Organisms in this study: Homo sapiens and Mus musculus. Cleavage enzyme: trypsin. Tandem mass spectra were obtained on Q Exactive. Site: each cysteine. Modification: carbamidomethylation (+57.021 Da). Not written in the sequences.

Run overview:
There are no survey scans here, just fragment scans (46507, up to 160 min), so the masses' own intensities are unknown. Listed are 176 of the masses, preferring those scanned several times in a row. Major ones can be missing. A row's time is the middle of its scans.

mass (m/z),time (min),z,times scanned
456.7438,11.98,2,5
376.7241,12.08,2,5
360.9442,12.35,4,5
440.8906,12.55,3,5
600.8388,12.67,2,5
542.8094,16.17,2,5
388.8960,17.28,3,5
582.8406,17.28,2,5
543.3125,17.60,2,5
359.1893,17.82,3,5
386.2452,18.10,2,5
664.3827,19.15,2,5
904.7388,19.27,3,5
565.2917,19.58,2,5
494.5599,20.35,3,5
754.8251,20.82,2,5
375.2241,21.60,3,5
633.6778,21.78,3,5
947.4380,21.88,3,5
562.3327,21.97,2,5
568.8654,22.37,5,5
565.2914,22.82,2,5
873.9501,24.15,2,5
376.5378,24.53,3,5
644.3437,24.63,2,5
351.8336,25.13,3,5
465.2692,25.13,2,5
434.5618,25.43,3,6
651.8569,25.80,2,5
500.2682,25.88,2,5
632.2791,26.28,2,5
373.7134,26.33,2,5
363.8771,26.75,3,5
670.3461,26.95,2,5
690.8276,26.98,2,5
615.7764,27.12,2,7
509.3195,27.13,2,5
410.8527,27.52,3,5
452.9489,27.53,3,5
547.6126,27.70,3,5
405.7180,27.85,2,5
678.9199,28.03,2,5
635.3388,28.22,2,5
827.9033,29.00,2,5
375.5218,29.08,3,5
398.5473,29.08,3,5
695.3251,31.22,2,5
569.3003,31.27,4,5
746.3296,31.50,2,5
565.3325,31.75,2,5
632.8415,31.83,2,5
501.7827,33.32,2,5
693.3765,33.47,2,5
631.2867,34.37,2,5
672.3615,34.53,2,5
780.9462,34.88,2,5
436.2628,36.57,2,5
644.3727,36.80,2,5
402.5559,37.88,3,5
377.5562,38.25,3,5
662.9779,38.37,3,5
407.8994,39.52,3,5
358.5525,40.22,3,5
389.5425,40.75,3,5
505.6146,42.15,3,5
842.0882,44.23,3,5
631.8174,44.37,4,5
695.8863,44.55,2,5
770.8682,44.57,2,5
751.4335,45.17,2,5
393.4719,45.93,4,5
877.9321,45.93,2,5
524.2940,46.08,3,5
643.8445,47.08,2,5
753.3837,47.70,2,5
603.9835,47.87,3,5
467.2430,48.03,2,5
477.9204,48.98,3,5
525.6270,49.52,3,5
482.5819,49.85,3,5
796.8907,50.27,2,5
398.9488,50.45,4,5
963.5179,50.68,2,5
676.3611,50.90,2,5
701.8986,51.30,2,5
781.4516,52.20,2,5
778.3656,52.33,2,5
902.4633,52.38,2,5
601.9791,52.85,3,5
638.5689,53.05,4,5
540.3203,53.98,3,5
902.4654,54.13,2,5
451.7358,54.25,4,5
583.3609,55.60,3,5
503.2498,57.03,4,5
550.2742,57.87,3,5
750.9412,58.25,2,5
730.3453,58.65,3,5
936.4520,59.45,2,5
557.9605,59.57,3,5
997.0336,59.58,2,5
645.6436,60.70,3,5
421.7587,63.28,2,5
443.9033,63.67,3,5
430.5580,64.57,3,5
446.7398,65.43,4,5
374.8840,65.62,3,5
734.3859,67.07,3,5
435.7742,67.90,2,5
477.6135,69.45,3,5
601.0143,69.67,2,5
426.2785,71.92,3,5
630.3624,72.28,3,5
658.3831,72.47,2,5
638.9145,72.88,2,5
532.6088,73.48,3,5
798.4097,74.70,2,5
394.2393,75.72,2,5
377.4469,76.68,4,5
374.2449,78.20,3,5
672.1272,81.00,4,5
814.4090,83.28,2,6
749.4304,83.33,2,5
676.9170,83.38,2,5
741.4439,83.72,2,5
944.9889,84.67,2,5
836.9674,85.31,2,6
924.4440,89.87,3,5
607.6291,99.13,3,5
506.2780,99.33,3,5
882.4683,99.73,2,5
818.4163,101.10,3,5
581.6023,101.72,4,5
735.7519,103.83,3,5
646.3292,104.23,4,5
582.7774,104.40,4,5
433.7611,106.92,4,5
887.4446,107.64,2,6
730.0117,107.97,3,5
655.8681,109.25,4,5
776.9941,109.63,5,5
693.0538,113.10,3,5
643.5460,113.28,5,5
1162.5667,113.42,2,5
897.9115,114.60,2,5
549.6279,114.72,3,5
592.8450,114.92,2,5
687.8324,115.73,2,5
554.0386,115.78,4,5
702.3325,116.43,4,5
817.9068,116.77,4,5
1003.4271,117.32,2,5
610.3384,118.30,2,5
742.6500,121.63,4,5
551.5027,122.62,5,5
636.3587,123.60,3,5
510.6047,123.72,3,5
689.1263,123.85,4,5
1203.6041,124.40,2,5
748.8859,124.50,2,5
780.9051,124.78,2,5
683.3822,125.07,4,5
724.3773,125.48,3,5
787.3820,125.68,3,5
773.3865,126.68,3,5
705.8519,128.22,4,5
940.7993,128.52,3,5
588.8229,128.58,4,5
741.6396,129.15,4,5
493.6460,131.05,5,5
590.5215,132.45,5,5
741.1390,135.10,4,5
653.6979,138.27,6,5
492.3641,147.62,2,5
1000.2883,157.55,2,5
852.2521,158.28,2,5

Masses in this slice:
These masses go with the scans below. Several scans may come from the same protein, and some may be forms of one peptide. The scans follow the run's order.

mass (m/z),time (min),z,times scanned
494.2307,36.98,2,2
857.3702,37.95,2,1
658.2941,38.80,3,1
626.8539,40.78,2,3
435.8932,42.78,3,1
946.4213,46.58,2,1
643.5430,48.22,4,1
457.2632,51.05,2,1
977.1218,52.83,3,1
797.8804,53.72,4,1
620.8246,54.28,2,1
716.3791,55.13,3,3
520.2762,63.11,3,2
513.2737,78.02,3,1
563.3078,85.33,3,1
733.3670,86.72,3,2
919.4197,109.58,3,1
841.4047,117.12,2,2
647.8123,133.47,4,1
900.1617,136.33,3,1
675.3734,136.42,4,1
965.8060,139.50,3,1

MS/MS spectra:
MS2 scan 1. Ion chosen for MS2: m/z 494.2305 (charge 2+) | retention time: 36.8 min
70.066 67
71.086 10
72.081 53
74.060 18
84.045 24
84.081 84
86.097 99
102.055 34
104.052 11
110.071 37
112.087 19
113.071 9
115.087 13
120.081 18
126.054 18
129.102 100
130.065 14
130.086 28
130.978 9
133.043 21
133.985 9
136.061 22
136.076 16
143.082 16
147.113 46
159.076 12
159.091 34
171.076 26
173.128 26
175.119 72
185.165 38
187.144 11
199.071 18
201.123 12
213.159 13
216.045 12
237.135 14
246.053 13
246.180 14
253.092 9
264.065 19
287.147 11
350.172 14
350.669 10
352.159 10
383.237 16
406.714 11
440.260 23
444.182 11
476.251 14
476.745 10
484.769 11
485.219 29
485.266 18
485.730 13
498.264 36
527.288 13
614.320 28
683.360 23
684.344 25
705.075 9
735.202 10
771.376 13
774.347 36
First choice: ESSWDHVK, probability 0.99
Source protein: tRNA N(3)-cytidine methyltransferase METTL8, mitochondrial (METTL8, Q9H825)
Fragment annotation: [(147.11, "y1+"), (246.18, "y2+"), (383.24, "y3+"), (498.26, "y4+"), (684.34, "y5+"), (771.38, "y6+"), (129.10, "y1-H2O+"), (130.09, "y1-NH3+"), (199.07, "b2-H2O+"), (102.06, "a1+"), (485.22, "precursor-H2O++"), (352.16, "int DHV"), (72.08, "imm V"), (84.05, "imm E-H2O"), (84.08, "imm K-NH3"), (110.07, "imm H"), (159.09, "imm W")]

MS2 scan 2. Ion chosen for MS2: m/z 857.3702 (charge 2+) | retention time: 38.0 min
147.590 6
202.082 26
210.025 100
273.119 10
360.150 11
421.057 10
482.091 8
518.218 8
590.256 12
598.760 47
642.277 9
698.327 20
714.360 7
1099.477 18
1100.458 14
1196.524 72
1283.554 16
First choice: SNASASPPSGCPMHEGK, probability 0.90
Source protein: Holocytochrome c-type synthase (HCCS, P53701)
Fragment annotation: [(698.33, "y6+"), (1196.52, "y11+"), (598.76, "y11++"), (1283.55, "y12+"), (642.28, "y12++"), (202.08, "b2+"), (273.12, "b3+"), (360.15, "b4+"), (518.22, "b6+")]

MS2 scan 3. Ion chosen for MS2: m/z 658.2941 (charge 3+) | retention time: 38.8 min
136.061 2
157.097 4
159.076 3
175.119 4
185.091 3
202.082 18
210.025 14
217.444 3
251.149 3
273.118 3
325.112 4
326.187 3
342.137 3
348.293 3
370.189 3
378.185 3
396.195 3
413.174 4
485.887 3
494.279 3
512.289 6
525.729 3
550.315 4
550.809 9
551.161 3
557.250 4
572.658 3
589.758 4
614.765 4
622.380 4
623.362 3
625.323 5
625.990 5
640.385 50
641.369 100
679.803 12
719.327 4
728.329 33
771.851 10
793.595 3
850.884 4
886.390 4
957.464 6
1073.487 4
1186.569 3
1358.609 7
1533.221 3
Compared with scan 2, this peptide measures about 259.13 Da heavier. Recurring here: scan 2's b2+ and b3+. Moved by the same mass, divided by the ion's charge: scan 2's y6+ to 957.46 (y8+ here), y11++ to 728.33 (y13++ here), y12++ to 771.85 (y14++ here).
First choice: SNASASPPSGCPMHEGKMK, probability 0.90
Source protein: Holocytochrome c-type synthase (HCCS, P53701)
Fragment annotation: [(957.46, "y8+"), (1358.61, "y12+"), (679.80, "y12++"), (728.33, "y13++"), (771.85, "y14++"), (850.88, "y16++"), (886.39, "y17++"), (202.08, "b2+"), (273.12, "b3+"), (719.33, "y13-H2O++"), (342.14, "b4-H2O+"), (413.17, "b5-H2O+")]

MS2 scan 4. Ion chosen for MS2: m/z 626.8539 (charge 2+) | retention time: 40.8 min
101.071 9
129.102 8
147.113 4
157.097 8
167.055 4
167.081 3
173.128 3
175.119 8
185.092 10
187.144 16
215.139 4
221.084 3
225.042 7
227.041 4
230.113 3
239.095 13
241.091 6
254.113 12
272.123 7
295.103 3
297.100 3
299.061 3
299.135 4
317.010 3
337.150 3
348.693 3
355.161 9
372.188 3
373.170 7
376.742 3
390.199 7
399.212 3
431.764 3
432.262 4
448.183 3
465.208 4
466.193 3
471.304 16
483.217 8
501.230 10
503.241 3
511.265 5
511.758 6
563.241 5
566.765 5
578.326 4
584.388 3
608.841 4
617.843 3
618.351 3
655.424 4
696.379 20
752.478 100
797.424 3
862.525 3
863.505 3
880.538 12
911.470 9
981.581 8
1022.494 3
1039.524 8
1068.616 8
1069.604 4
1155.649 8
First choice: PSSTQPALPKAR, probability 0.99
Source protein: NADH dehydrogenase [ubiquinone] iron-sulfur protein 7, mitochondrial (NDUFS7, O75251)
Fragment annotation: [(175.12, "y1+"), (471.30, "y4+"), (584.39, "y5+"), (655.42, "y6+"), (752.48, "y7+"), (376.74, "y7++"), (880.54, "y8+"), (981.58, "y9+"), (1068.62, "y10+"), (1155.65, "y11+"), (578.33, "y11++"), (185.09, "b2+"), (272.12, "b3+"), (373.17, "b4+"), (501.23, "b5+"), (863.51, "y8-NH3+"), (432.26, "y8-NH3++"), (167.08, "b2-H2O+"), (254.11, "b3-H2O+"), (355.16, "b4-H2O+"), (483.22, "b5-H2O+"), (157.10, "a2+"), (617.84, "precursor-H2O++"), (230.11, "int TQ"), (101.07, "imm Q")]

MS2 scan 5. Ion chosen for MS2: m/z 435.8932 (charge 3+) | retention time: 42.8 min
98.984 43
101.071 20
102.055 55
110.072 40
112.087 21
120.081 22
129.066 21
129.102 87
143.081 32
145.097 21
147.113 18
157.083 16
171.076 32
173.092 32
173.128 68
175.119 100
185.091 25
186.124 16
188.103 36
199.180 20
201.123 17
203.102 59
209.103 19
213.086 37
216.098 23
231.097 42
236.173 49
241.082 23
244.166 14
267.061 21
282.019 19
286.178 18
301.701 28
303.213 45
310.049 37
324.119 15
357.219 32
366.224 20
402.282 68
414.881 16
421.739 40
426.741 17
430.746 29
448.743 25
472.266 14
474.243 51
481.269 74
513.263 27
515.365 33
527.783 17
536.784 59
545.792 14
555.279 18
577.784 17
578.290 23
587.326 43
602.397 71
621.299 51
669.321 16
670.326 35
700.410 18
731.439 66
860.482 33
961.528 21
First choice: NTETEESLVKR, probability 0.99
Source protein: Guanylate kinase (GUK1, Q16774)
Fragment annotation: [(175.12, "y1+"), (303.21, "y2+"), (402.28, "y3+"), (515.37, "y4+"), (602.40, "y5+"), (301.70, "y5++"), (731.44, "y6+"), (366.22, "y6++"), (860.48, "y7+"), (430.75, "y7++"), (961.53, "y8+"), (481.27, "y8++"), (545.79, "y9++"), (216.10, "b2+"), (357.22, "y6-H2O++"), (421.74, "y7-H2O++"), (472.27, "y8-H2O++"), (536.78, "y9-H2O++"), (188.10, "a2+"), (102.06, "imm E"), (112.09, "imm R-NH3")]

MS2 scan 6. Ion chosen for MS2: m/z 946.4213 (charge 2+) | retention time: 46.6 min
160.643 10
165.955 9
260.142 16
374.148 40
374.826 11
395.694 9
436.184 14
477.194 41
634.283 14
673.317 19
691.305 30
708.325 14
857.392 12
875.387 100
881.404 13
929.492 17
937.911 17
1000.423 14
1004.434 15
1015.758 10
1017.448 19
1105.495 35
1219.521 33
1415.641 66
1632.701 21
First choice: MKGCPVNTEPSGPTCEK, probability 0.99
Source protein: Holocytochrome c-type synthase (HCCS, P53701)
Fragment annotation: [(436.18, "y3+"), (634.28, "y5+"), (691.31, "y6+"), (875.39, "y8+"), (1004.43, "y9+"), (1219.52, "y11+"), (1415.64, "y13+"), (708.33, "y13++"), (1632.70, "y15+"), (260.14, "b2+"), (477.19, "b4+"), (673.32, "b6+"), (1017.45, "b9+"), (1000.42, "b9-NH3+"), (937.91, "precursor-NH3++")]

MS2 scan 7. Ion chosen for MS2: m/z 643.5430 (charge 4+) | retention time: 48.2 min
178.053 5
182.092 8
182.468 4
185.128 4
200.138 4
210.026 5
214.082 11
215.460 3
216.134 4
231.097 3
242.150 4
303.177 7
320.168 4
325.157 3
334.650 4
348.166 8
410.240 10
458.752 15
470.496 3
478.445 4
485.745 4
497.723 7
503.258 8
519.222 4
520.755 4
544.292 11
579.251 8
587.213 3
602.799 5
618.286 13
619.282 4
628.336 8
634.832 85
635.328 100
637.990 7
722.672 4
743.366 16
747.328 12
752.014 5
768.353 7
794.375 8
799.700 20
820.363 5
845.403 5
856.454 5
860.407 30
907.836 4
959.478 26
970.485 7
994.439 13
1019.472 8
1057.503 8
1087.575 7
First choice: SSGSSEGQSKTESDFSNLDSEKHK, probability 0.90
Source protein: tRNA N(3)-cytidine methyltransferase METTL8, mitochondrial (METTL8, Q9H825)
Fragment annotation: [(628.34, "y5+"), (743.37, "y6+"), (856.45, "y7+"), (970.49, "y8+"), (485.75, "y8++"), (602.80, "y10++"), (768.35, "y13++"), (722.67, "y19+++"), (799.70, "y22+++"), (520.76, "y9-NH3++"), (214.08, "b3-H2O+")]

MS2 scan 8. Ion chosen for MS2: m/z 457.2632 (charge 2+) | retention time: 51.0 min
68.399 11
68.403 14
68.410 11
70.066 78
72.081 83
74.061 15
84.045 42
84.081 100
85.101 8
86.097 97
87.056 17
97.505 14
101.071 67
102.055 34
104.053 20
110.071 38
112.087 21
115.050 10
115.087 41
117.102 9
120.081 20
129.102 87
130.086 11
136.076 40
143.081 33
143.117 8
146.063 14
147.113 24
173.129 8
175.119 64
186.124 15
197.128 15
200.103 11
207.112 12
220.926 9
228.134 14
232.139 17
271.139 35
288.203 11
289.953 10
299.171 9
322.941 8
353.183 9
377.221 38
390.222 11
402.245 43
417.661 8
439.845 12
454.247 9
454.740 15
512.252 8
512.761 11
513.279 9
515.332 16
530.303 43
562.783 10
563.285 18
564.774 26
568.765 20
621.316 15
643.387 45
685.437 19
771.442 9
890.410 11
First choice: AAQLQGLGR, probability 0.99
Source protein: Aldehyde dehydrogenase family 3 member B1 (ALDH3B1, P43353)
Fragment annotation: [(175.12, "y1+"), (232.14, "y2+"), (402.25, "y4+"), (530.30, "y5+"), (643.39, "y6+"), (771.44, "y7+"), (143.08, "b2+"), (271.14, "b3+"), (513.28, "y5-NH3+"), (115.09, "a2+"), (228.13, "int GLG"), (299.17, "int LQG"), (84.05, "imm Q-NH3"), (86.10, "imm L/I"), (101.07, "imm Q"), (112.09, "imm R-NH3")]

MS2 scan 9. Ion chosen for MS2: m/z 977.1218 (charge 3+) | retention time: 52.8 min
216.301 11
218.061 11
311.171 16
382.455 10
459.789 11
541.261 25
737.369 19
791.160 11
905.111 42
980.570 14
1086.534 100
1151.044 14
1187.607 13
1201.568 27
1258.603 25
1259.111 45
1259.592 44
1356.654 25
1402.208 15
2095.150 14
First choice: GCPVNTEPSGPTCEKKTYSVPAHQER, probability 0.60
Source protein: Holocytochrome c-type synthase (HCCS, P53701), if the peptide is right
Fragment annotation: [(737.37, "y6+"), (1086.53, "y9+"), (1151.04, "y20++"), (1201.57, "y21++"), (1258.60, "y22++"), (1356.65, "y24++"), (218.06, "b2+"), (311.17, "int PVN"), (541.26, "int PVNTE"), (1259.11, "y22++ M+1")]

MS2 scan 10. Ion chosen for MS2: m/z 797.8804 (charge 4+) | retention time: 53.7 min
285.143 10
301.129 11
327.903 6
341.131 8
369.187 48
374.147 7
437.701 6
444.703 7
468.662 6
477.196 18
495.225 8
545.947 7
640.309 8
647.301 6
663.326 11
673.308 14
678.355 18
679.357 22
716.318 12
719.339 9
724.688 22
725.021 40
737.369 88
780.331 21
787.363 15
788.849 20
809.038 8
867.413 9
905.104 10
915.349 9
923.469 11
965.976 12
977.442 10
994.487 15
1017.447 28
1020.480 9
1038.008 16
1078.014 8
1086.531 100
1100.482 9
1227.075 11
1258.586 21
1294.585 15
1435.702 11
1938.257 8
Against scan 6, the neutral mass is about 1296.66 Da heavier. Shared peaks include scan 6's b4+, b6+ and b9+.
First choice: MKGCPVNTEPSGPTCEKKTYSVPAHQER, probability 0.90
Source protein: Holocytochrome c-type synthase (HCCS, P53701)
Fragment annotation: [(285.14, "y4++"), (640.31, "y5+"), (737.37, "y6+"), (369.19, "y6++"), (923.47, "y8+"), (1086.53, "y9+"), (965.98, "y16++"), (994.49, "y17++"), (663.33, "y17+++"), (1038.01, "y18++"), (724.69, "y19+++"), (1258.59, "y22++"), (477.20, "b4+"), (673.31, "b6+"), (787.36, "b7+"), (444.70, "b8++"), (1017.45, "b9+"), (1078.01, "y19-NH3++"), (725.02, "y19+++ M+1")]

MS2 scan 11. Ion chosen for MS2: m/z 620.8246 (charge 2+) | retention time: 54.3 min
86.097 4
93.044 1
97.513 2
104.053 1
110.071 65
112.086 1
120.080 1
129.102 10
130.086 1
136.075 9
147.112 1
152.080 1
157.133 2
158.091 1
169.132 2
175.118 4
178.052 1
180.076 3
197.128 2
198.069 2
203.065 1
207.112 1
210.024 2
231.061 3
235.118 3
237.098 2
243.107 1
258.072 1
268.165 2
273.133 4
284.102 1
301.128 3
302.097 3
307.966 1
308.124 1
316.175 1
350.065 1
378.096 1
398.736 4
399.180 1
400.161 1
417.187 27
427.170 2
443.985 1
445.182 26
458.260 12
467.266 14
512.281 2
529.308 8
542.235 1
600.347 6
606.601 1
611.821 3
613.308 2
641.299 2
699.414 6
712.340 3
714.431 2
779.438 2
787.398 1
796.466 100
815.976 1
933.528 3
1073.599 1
First choice: SGYHPVAPLGSR, probability 0.99
Source protein: tRNA N(3)-cytidine methyltransferase METTL8, mitochondrial (METTL8, Q9H825)
Fragment annotation: [(175.12, "y1+"), (529.31, "y5+"), (600.35, "y6+"), (699.41, "y7+"), (796.47, "y8+"), (398.74, "y8++"), (933.53, "y9+"), (467.27, "y9++"), (308.12, "b3+"), (445.18, "b4+"), (542.24, "b5+"), (641.30, "b6+"), (712.34, "b7+"), (158.09, "y1-NH3+"), (512.28, "y5-NH3+"), (779.44, "y8-NH3+"), (458.26, "y9-H2O++"), (427.17, "b4-H2O+"), (417.19, "a4+"), (613.31, "a6+"), (611.82, "precursor-H2O++"), (169.13, "int PV-CO"), (197.13, "int PV"), (235.12, "int HP"), (268.17, "int PVA"), (273.13, "int YH-CO"), (301.13, "int YH"), (86.10, "imm L/I"), (110.07, "imm H"), (112.09, "imm R-NH3"), (136.08, "imm Y")]

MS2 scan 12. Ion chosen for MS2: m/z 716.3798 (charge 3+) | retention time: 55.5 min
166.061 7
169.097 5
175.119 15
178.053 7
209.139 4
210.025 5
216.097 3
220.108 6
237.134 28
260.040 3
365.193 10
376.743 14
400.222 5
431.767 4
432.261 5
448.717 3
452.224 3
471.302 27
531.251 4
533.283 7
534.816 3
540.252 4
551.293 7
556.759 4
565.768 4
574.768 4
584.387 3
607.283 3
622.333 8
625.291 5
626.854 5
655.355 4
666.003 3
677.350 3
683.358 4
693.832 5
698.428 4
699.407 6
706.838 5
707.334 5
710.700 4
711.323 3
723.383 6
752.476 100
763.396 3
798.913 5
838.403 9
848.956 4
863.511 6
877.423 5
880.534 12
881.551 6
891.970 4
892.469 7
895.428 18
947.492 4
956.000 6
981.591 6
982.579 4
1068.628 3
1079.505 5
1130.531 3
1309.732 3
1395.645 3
Relative to scan 4, the neutral mass is about 894.42 Da heavier. Recurring here: that scan's y1+, y4+, y5+, y7+, y7++, y8+, y9+ and y10+. Shifted by that mass: that scan's b2+ to 1079.51 (b11+ here), b5+ to 1395.65 (b14+ here).
First choice: VHQSVATDGPSSTQPALPKAR, probability 0.99
Source protein: NADH dehydrogenase [ubiquinone] iron-sulfur protein 7, mitochondrial (NDUFS7, O75251)
Fragment annotation: [(175.12, "y1+"), (471.30, "y4+"), (584.39, "y5+"), (752.48, "y7+"), (376.74, "y7++"), (880.53, "y8+"), (981.59, "y9+"), (1068.63, "y10+"), (534.82, "y10++"), (626.85, "y12++"), (1309.73, "y13+"), (655.36, "y13++"), (763.40, "y15++"), (798.91, "y16++"), (891.97, "y18++"), (956.00, "y19++"), (683.36, "y20+++"), (237.13, "b2+"), (365.19, "b3+"), (452.22, "b4+"), (551.29, "b5+"), (622.33, "b6+"), (723.38, "b7+"), (838.40, "b8+"), (895.43, "b9+"), (1079.51, "b11+"), (540.25, "b11++"), (1395.65, "b14+"), (863.51, "y8-NH3+"), (432.26, "y8-NH3++"), (947.49, "y19-NH3++"), (533.28, "b5-H2O+"), (877.42, "b9-H2O+"), (531.25, "b11-H2O++"), (574.77, "b12-H2O++"), (625.29, "b13-H2O++"), (209.14, "a2+"), (710.70, "precursor-NH3+++"), (169.10, "int PA"), (216.10, "int QS"), (892.47, "y18++ M+1")]

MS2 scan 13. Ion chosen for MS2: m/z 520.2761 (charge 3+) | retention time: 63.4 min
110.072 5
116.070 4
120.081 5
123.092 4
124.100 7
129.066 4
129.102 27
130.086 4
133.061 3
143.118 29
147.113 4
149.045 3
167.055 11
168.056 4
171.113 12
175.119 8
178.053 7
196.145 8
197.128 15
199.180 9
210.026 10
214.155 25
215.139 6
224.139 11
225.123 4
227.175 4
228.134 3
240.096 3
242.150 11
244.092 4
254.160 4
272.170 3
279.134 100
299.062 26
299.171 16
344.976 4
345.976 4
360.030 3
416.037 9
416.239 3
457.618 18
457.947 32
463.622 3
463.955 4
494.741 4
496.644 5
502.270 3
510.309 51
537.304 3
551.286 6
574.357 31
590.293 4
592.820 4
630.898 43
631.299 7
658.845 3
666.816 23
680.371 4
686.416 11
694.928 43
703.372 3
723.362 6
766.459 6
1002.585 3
First choice: EIDQLEKIQNNSK, probability 0.90
Source protein: Mitofusin-1 (MFN1, Q8IWA4)
Fragment annotation: [(147.11, "y1+"), (590.29, "y5+"), (703.37, "y6+"), (416.24, "y7++"), (537.30, "y9++"), (658.85, "y11++"), (129.10, "y1-H2O+"), (130.09, "y1-NH3+"), (592.82, "y10-NH3++"), (225.12, "b2-H2O+"), (215.14, "a2+")]

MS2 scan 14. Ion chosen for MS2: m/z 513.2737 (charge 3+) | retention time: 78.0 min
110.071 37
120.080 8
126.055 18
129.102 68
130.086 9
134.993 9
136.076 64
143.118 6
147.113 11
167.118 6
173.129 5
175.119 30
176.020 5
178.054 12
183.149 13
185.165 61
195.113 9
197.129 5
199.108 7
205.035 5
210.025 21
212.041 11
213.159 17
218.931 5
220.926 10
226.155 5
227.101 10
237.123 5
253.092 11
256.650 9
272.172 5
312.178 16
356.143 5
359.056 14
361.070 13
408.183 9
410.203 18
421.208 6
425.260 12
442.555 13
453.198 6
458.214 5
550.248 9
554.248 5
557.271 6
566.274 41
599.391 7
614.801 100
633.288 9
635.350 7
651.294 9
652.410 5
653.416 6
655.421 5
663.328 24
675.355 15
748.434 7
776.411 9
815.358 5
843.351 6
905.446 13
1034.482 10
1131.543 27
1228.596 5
First choice: LVPPPEETYSLHR, probability 0.99
Source protein: Atypical kinase COQ8A, mitochondrial (COQ8A, Q8NI60)
Fragment annotation: [(175.12, "y1+"), (312.18, "y2+"), (425.26, "y3+"), (256.65, "y4++"), (675.36, "y5+"), (776.41, "y6+"), (905.45, "y7+"), (1034.48, "y8+"), (1131.54, "y9+"), (566.27, "y9++"), (1228.60, "y10+"), (614.80, "y10++"), (410.20, "y10+++"), (663.33, "y11++"), (442.56, "y11+++"), (213.16, "b2+"), (557.27, "y9-H2O++"), (185.17, "a2+"), (167.12, "int PP-CO"), (195.11, "int PP"), (197.13, "int VP"), (199.11, "int PE-CO"), (227.10, "int PE"), (356.14, "int PEE"), (421.21, "int PPPE"), (453.20, "int PPEE"), (550.25, "int PPPEE"), (554.25, "int PPEET"), (651.29, "int PPPEET"), (110.07, "imm H"), (136.08, "imm Y")]

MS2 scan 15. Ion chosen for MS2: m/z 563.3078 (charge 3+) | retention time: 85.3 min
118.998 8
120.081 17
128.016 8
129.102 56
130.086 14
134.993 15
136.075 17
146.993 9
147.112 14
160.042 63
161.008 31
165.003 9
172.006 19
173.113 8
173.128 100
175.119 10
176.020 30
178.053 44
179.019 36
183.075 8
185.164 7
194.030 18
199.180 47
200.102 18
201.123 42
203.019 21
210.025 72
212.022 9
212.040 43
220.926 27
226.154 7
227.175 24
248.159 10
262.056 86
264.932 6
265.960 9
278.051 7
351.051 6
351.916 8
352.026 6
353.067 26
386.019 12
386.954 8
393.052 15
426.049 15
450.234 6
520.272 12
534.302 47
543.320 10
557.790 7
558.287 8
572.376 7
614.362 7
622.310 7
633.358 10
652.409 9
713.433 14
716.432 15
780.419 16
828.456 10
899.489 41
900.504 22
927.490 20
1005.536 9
First choice: not identified

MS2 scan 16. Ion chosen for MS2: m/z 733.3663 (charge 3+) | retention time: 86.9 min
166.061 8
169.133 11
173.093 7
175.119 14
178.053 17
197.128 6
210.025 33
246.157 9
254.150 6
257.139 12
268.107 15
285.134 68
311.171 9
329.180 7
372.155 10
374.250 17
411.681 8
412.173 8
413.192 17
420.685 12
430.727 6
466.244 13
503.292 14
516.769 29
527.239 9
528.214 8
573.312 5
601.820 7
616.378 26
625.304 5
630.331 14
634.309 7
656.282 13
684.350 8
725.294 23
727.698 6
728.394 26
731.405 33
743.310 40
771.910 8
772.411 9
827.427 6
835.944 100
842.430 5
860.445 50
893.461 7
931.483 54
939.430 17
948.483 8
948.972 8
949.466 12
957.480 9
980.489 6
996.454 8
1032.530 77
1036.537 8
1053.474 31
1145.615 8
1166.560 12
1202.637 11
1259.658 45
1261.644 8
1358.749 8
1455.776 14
First choice: FHQDQSPVGGLTAEDIEKAR, probability 0.99
Source protein: Atypical kinase COQ8A, mitochondrial (COQ8A, Q8NI60)
Fragment annotation: [(175.12, "y1+"), (246.16, "y2+"), (374.25, "y3+"), (503.29, "y4+"), (616.38, "y5+"), (731.41, "y6+"), (860.45, "y7+"), (430.73, "y7++"), (931.48, "y8+"), (466.24, "y8++"), (1032.53, "y9+"), (516.77, "y9++"), (1145.62, "y10+"), (573.31, "y10++"), (1202.64, "y11+"), (601.82, "y11++"), (1259.66, "y12+"), (630.33, "y12++"), (1455.78, "y14+"), (728.39, "y14++"), (771.91, "y15++"), (835.94, "y16++"), (957.48, "y18++"), (285.13, "b2+"), (413.19, "b3+"), (528.21, "b4+"), (656.28, "b5+"), (743.31, "b6+"), (372.16, "b6++"), (420.69, "b7++"), (939.43, "b8+"), (996.45, "b9+"), (1053.47, "b10+"), (527.24, "b10++"), (1166.56, "b11+"), (634.31, "b12++"), (842.43, "y7-H2O+"), (827.43, "y16-NH3++"), (948.48, "y18-H2O++"), (948.97, "y18-NH3++"), (725.29, "b6-H2O+"), (411.68, "b7-H2O++"), (412.17, "b7-NH3++"), (625.30, "b12-H2O++"), (257.14, "a2+"), (169.13, "int PV-CO"), (173.09, "int TA"), (197.13, "int PV"), (254.15, "int PVG"), (311.17, "int PVGG"), (329.18, "int EKA"), (772.41, "y15++ M+1"), (949.47, "y18-NH3++ M+1")]

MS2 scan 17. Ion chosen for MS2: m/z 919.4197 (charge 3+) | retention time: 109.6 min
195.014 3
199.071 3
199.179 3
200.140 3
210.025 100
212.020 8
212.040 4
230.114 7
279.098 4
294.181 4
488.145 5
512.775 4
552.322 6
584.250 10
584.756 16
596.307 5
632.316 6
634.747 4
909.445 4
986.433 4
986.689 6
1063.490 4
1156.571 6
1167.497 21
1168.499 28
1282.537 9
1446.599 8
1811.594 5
First choice: no confident match

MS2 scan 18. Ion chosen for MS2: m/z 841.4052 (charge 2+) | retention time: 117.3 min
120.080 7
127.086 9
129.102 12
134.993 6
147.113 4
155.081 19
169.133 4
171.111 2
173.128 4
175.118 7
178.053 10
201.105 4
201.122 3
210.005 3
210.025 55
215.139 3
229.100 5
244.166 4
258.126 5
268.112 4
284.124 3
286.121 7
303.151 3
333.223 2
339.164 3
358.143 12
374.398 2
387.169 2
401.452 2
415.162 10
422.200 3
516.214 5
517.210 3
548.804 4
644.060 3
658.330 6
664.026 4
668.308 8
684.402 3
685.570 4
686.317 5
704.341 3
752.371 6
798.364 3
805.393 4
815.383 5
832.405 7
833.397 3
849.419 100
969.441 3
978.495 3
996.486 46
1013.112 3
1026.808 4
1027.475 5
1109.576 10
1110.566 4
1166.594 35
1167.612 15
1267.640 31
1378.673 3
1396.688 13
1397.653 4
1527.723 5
First choice: GPMETGLFPGSNATFR, probability 0.99
Source protein: tRNA N(3)-cytidine methyltransferase METTL8, mitochondrial (METTL8, Q9H825)
Fragment annotation: [(175.12, "y1+"), (752.37, "y7+"), (849.42, "y8+"), (996.49, "y9+"), (1109.58, "y10+"), (1166.59, "y11+"), (1267.64, "y12+"), (1396.69, "y13+"), (1527.72, "y14+"), (155.08, "b2+"), (286.12, "b3+"), (415.16, "b4+"), (516.21, "b5+"), (686.32, "b7+"), (1378.67, "y13-H2O+"), (268.11, "b3-H2O+"), (668.31, "b7-H2O+"), (815.38, "b8-H2O+"), (969.44, "b10-H2O+"), (127.09, "a2+"), (258.13, "a3+"), (387.17, "a4+"), (832.41, "precursor-H2O++"), (171.11, "int GL"), (201.11, "int PM-CO"), (229.10, "int PM"), (358.14, "int PME"), (120.08, "imm F")]

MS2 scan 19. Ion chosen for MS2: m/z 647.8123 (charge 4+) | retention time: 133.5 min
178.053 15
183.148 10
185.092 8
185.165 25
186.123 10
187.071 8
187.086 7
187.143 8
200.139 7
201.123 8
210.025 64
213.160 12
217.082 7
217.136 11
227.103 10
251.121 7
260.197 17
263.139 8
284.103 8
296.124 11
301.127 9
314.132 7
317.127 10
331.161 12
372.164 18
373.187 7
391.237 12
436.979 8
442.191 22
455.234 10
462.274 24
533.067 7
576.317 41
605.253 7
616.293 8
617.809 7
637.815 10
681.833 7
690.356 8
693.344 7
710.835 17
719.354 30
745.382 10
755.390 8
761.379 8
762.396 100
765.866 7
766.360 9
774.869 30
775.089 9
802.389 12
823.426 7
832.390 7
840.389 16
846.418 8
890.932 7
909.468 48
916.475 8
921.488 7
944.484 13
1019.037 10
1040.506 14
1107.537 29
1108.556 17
First choice: ADSEKKWVYPSEQMFWNAMLK, probability 0.99
Source protein: Holocytochrome c-type synthase (HCCS, P53701)
Fragment annotation: [(260.20, "y2+"), (391.24, "y3+"), (462.27, "y4+"), (576.32, "y5+"), (762.40, "y6+"), (909.47, "y7+"), (455.23, "y7++"), (1040.51, "y8+"), (187.07, "b2+"), (944.48, "b8+"), (1107.54, "b9+"), (710.84, "b12++"), (774.87, "b13++"), (840.39, "b14++"), (373.19, "y6-NH3++"), (765.87, "b13-H2O++"), (766.36, "b13-NH3++"), (185.09, "int PS"), (217.08, "int SE"), (263.14, "int VY"), (296.12, "int PSE-H2O"), (301.13, "int WN"), (314.13, "int PSE"), (317.13, "int NAM"), (372.16, "int WNA"), (442.19, "int PSEQ")]

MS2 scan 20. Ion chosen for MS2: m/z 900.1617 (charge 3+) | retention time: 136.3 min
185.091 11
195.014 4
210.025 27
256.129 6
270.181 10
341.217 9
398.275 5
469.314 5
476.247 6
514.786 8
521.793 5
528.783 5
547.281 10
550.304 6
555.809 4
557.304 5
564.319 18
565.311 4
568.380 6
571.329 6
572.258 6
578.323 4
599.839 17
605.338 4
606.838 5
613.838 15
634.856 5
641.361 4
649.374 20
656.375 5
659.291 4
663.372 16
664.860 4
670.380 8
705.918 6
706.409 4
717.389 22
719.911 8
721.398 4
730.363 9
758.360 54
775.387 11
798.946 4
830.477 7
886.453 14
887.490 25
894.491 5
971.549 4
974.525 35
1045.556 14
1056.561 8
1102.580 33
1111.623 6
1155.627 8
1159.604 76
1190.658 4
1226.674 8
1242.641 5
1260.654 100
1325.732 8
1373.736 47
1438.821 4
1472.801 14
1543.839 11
First choice: [Acetyl]-AAACRSVKGLVAVITGGASGLGLATAER, probability 0.99
Source protein: 3-hydroxyacyl-CoA dehydrogenase type-2 (HSD17B10, Q99714)
Fragment annotation: [(476.25, "y4+"), (547.28, "y5+"), (717.39, "y7+"), (830.48, "y8+"), (887.49, "y9+"), (974.53, "y10+"), (1045.56, "y11+"), (1102.58, "y12+"), (1159.60, "y13+"), (1260.65, "y14+"), (1373.74, "y15+"), (1472.80, "y16+"), (1543.84, "y17+"), (185.09, "b2+"), (256.13, "b3+"), (572.26, "b5+"), (659.29, "b6+"), (758.36, "b7+"), (886.45, "b8+"), (1056.56, "b10+"), (528.78, "b10++"), (1155.63, "b11+"), (578.32, "b11++"), (1226.67, "b12+"), (613.84, "b12++"), (1325.73, "b13+"), (663.37, "b13++"), (1438.82, "b14+"), (719.91, "b14++"), (798.95, "b16++"), (1242.64, "y14-H2O+"), (730.36, "a7+"), (894.49, "precursor-NH3+++"), (270.18, "int GLV"), (341.22, "int GLVA"), (398.28, "int VKGL")]

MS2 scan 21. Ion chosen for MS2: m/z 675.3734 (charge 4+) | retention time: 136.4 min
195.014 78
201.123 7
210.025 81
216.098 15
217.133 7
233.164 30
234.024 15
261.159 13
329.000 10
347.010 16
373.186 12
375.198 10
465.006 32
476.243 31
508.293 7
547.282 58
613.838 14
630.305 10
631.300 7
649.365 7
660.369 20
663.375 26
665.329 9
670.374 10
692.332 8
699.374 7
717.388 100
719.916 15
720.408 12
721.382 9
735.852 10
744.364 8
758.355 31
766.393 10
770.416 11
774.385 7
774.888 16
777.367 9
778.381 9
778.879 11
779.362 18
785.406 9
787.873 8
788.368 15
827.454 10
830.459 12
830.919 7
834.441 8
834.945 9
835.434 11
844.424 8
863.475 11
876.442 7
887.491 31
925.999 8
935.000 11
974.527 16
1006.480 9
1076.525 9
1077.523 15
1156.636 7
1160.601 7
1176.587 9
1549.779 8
First choice: [Acetyl]-AAACRSVKGLVAVITGGASGLGLATAER, probability 0.35
Source protein: 3-hydroxyacyl-CoA dehydrogenase type-2 (HSD17B10, Q99714), if the peptide is right
Fragment annotation: [(375.20, "y3+"), (476.24, "y4+"), (547.28, "y5+"), (660.37, "y6+"), (717.39, "y7+"), (830.46, "y8+"), (887.49, "y9+"), (974.53, "y10+"), (758.36, "b7+"), (613.84, "b12++"), (663.38, "b13++"), (719.92, "b14++"), (827.45, "b17++"), (935.00, "b20++"), (699.37, "y7-H2O+"), (926.00, "b20-H2O++"), (216.10, "int TGG")]

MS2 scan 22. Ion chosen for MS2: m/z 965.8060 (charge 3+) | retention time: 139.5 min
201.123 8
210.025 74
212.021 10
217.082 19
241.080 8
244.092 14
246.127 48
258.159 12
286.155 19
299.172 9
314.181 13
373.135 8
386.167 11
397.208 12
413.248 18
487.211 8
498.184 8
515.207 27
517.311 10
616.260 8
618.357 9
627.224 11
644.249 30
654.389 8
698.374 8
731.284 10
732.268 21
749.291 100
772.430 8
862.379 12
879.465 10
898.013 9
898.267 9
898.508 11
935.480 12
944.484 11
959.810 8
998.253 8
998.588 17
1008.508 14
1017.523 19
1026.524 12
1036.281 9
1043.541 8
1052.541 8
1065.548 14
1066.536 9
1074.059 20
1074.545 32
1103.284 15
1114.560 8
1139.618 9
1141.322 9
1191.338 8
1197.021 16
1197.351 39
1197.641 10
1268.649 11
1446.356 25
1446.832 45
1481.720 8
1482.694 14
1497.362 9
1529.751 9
First choice: NKAVQLENELENFTKQFLPSSNEES, probability 0.90
Source protein: Mitofusin-1 (MFN1, Q8IWA4)
Fragment annotation: [(749.29, "y7+"), (862.38, "y8+"), (314.18, "b3+"), (413.25, "b4+"), (654.39, "b6+"), (1026.52, "b9+"), (1139.62, "b10+"), (1268.65, "b11+"), (1529.75, "b13+"), (1017.52, "b17++"), (1074.06, "b18++"), (217.08, "y2-H2O+"), (731.28, "y7-H2O+"), (732.27, "y7-NH3+"), (879.47, "b8-H2O+"), (1008.51, "b9-H2O+"), (935.48, "b16-NH3++"), (1065.55, "b18-NH3++"), (959.81, "precursor-H2O+++"), (299.17, "int AVQ"), (373.14, "int ENE"), (386.17, "int PSSN"), (515.21, "int PSSNE"), (517.31, "int KQFL"), (644.25, "int PSSNEE")]

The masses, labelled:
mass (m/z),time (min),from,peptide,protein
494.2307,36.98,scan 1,ESSWDHVK,METTL8
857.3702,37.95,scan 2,SNASASPPSGCPMHEGK,HCCS
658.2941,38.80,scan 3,SNASASPPSGCPMHEGKMK,HCCS
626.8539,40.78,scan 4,PSSTQPALPKAR,NDUFS7
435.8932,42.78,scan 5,NTETEESLVKR,GUK1
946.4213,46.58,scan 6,MKGCPVNTEPSGPTCEK,HCCS
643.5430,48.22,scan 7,SSGSSEGQSKTESDFSNLDSEKHK,METTL8
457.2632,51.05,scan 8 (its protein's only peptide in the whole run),AAQLQGLGR,ALDH3B1 (rests on one peptide)
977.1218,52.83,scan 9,GCPVNTEPSGPTCEKKTYSVPAHQER (uncertain),"HCCS, if the peptide is right"
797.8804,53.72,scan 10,MKGCPVNTEPSGPTCEKKTYSVPAHQER,HCCS
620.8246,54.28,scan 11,SGYHPVAPLGSR,METTL8
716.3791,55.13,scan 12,VHQSVATDGPSSTQPALPKAR,NDUFS7
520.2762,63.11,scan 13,EIDQLEKIQNNSK,MFN1
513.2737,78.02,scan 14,LVPPPEETYSLHR,COQ8A
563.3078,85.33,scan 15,not assigned,-
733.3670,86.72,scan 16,FHQDQSPVGGLTAEDIEKAR,COQ8A
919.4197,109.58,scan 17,not assigned,-
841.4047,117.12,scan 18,GPMETGLFPGSNATFR,METTL8
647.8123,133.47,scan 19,ADSEKKWVYPSEQMFWNAMLK,HCCS
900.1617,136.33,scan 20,[Acetyl]-AAACRSVKGLVAVITGGASGLGLATAER,HSD17B10
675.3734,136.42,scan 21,[Acetyl]-AAACRSVKGLVAVITGGASGLGLATAER (only a guess),"HSD17B10, if the peptide is right"
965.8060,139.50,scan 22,NKAVQLENELENFTKQFLPSSNEES,MFN1

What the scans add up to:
- Scans 1, 7, 11 and 18: 4 peptides of tRNA N(3)-cytidine methyltransferase METTL8, mitochondrial (METTL8, Q9H825). These scans cover residues 23-34, 127-134, 159-182 and 184-199 of its 291 residues.
- Scans 2, 3, 6, 10 and 19: 5 peptides of Holocytochrome c-type synthase (HCCS, P53701). These scans cover residues 15-59 and 112-132 of its 268 residues. Scan 9 may belong here too.
- Scans 4 and 12: 2 peptides of NADH dehydrogenase [ubiquinone] iron-sulfur protein 7, mitochondrial (NDUFS7, O75251). These scans cover residues 30-50 of its 213 residues.
- Scans 13 and 22: 2 peptides of Mitofusin-1 (MFN1, Q8IWA4). These scans cover residues 701-713 and 717-741 of its 741 residues.
- Scans 14 and 16: 2 peptides of Atypical kinase COQ8A, mitochondrial (COQ8A, Q8NI60). These scans cover residues 163-182 and 599-611 of its 647 residues.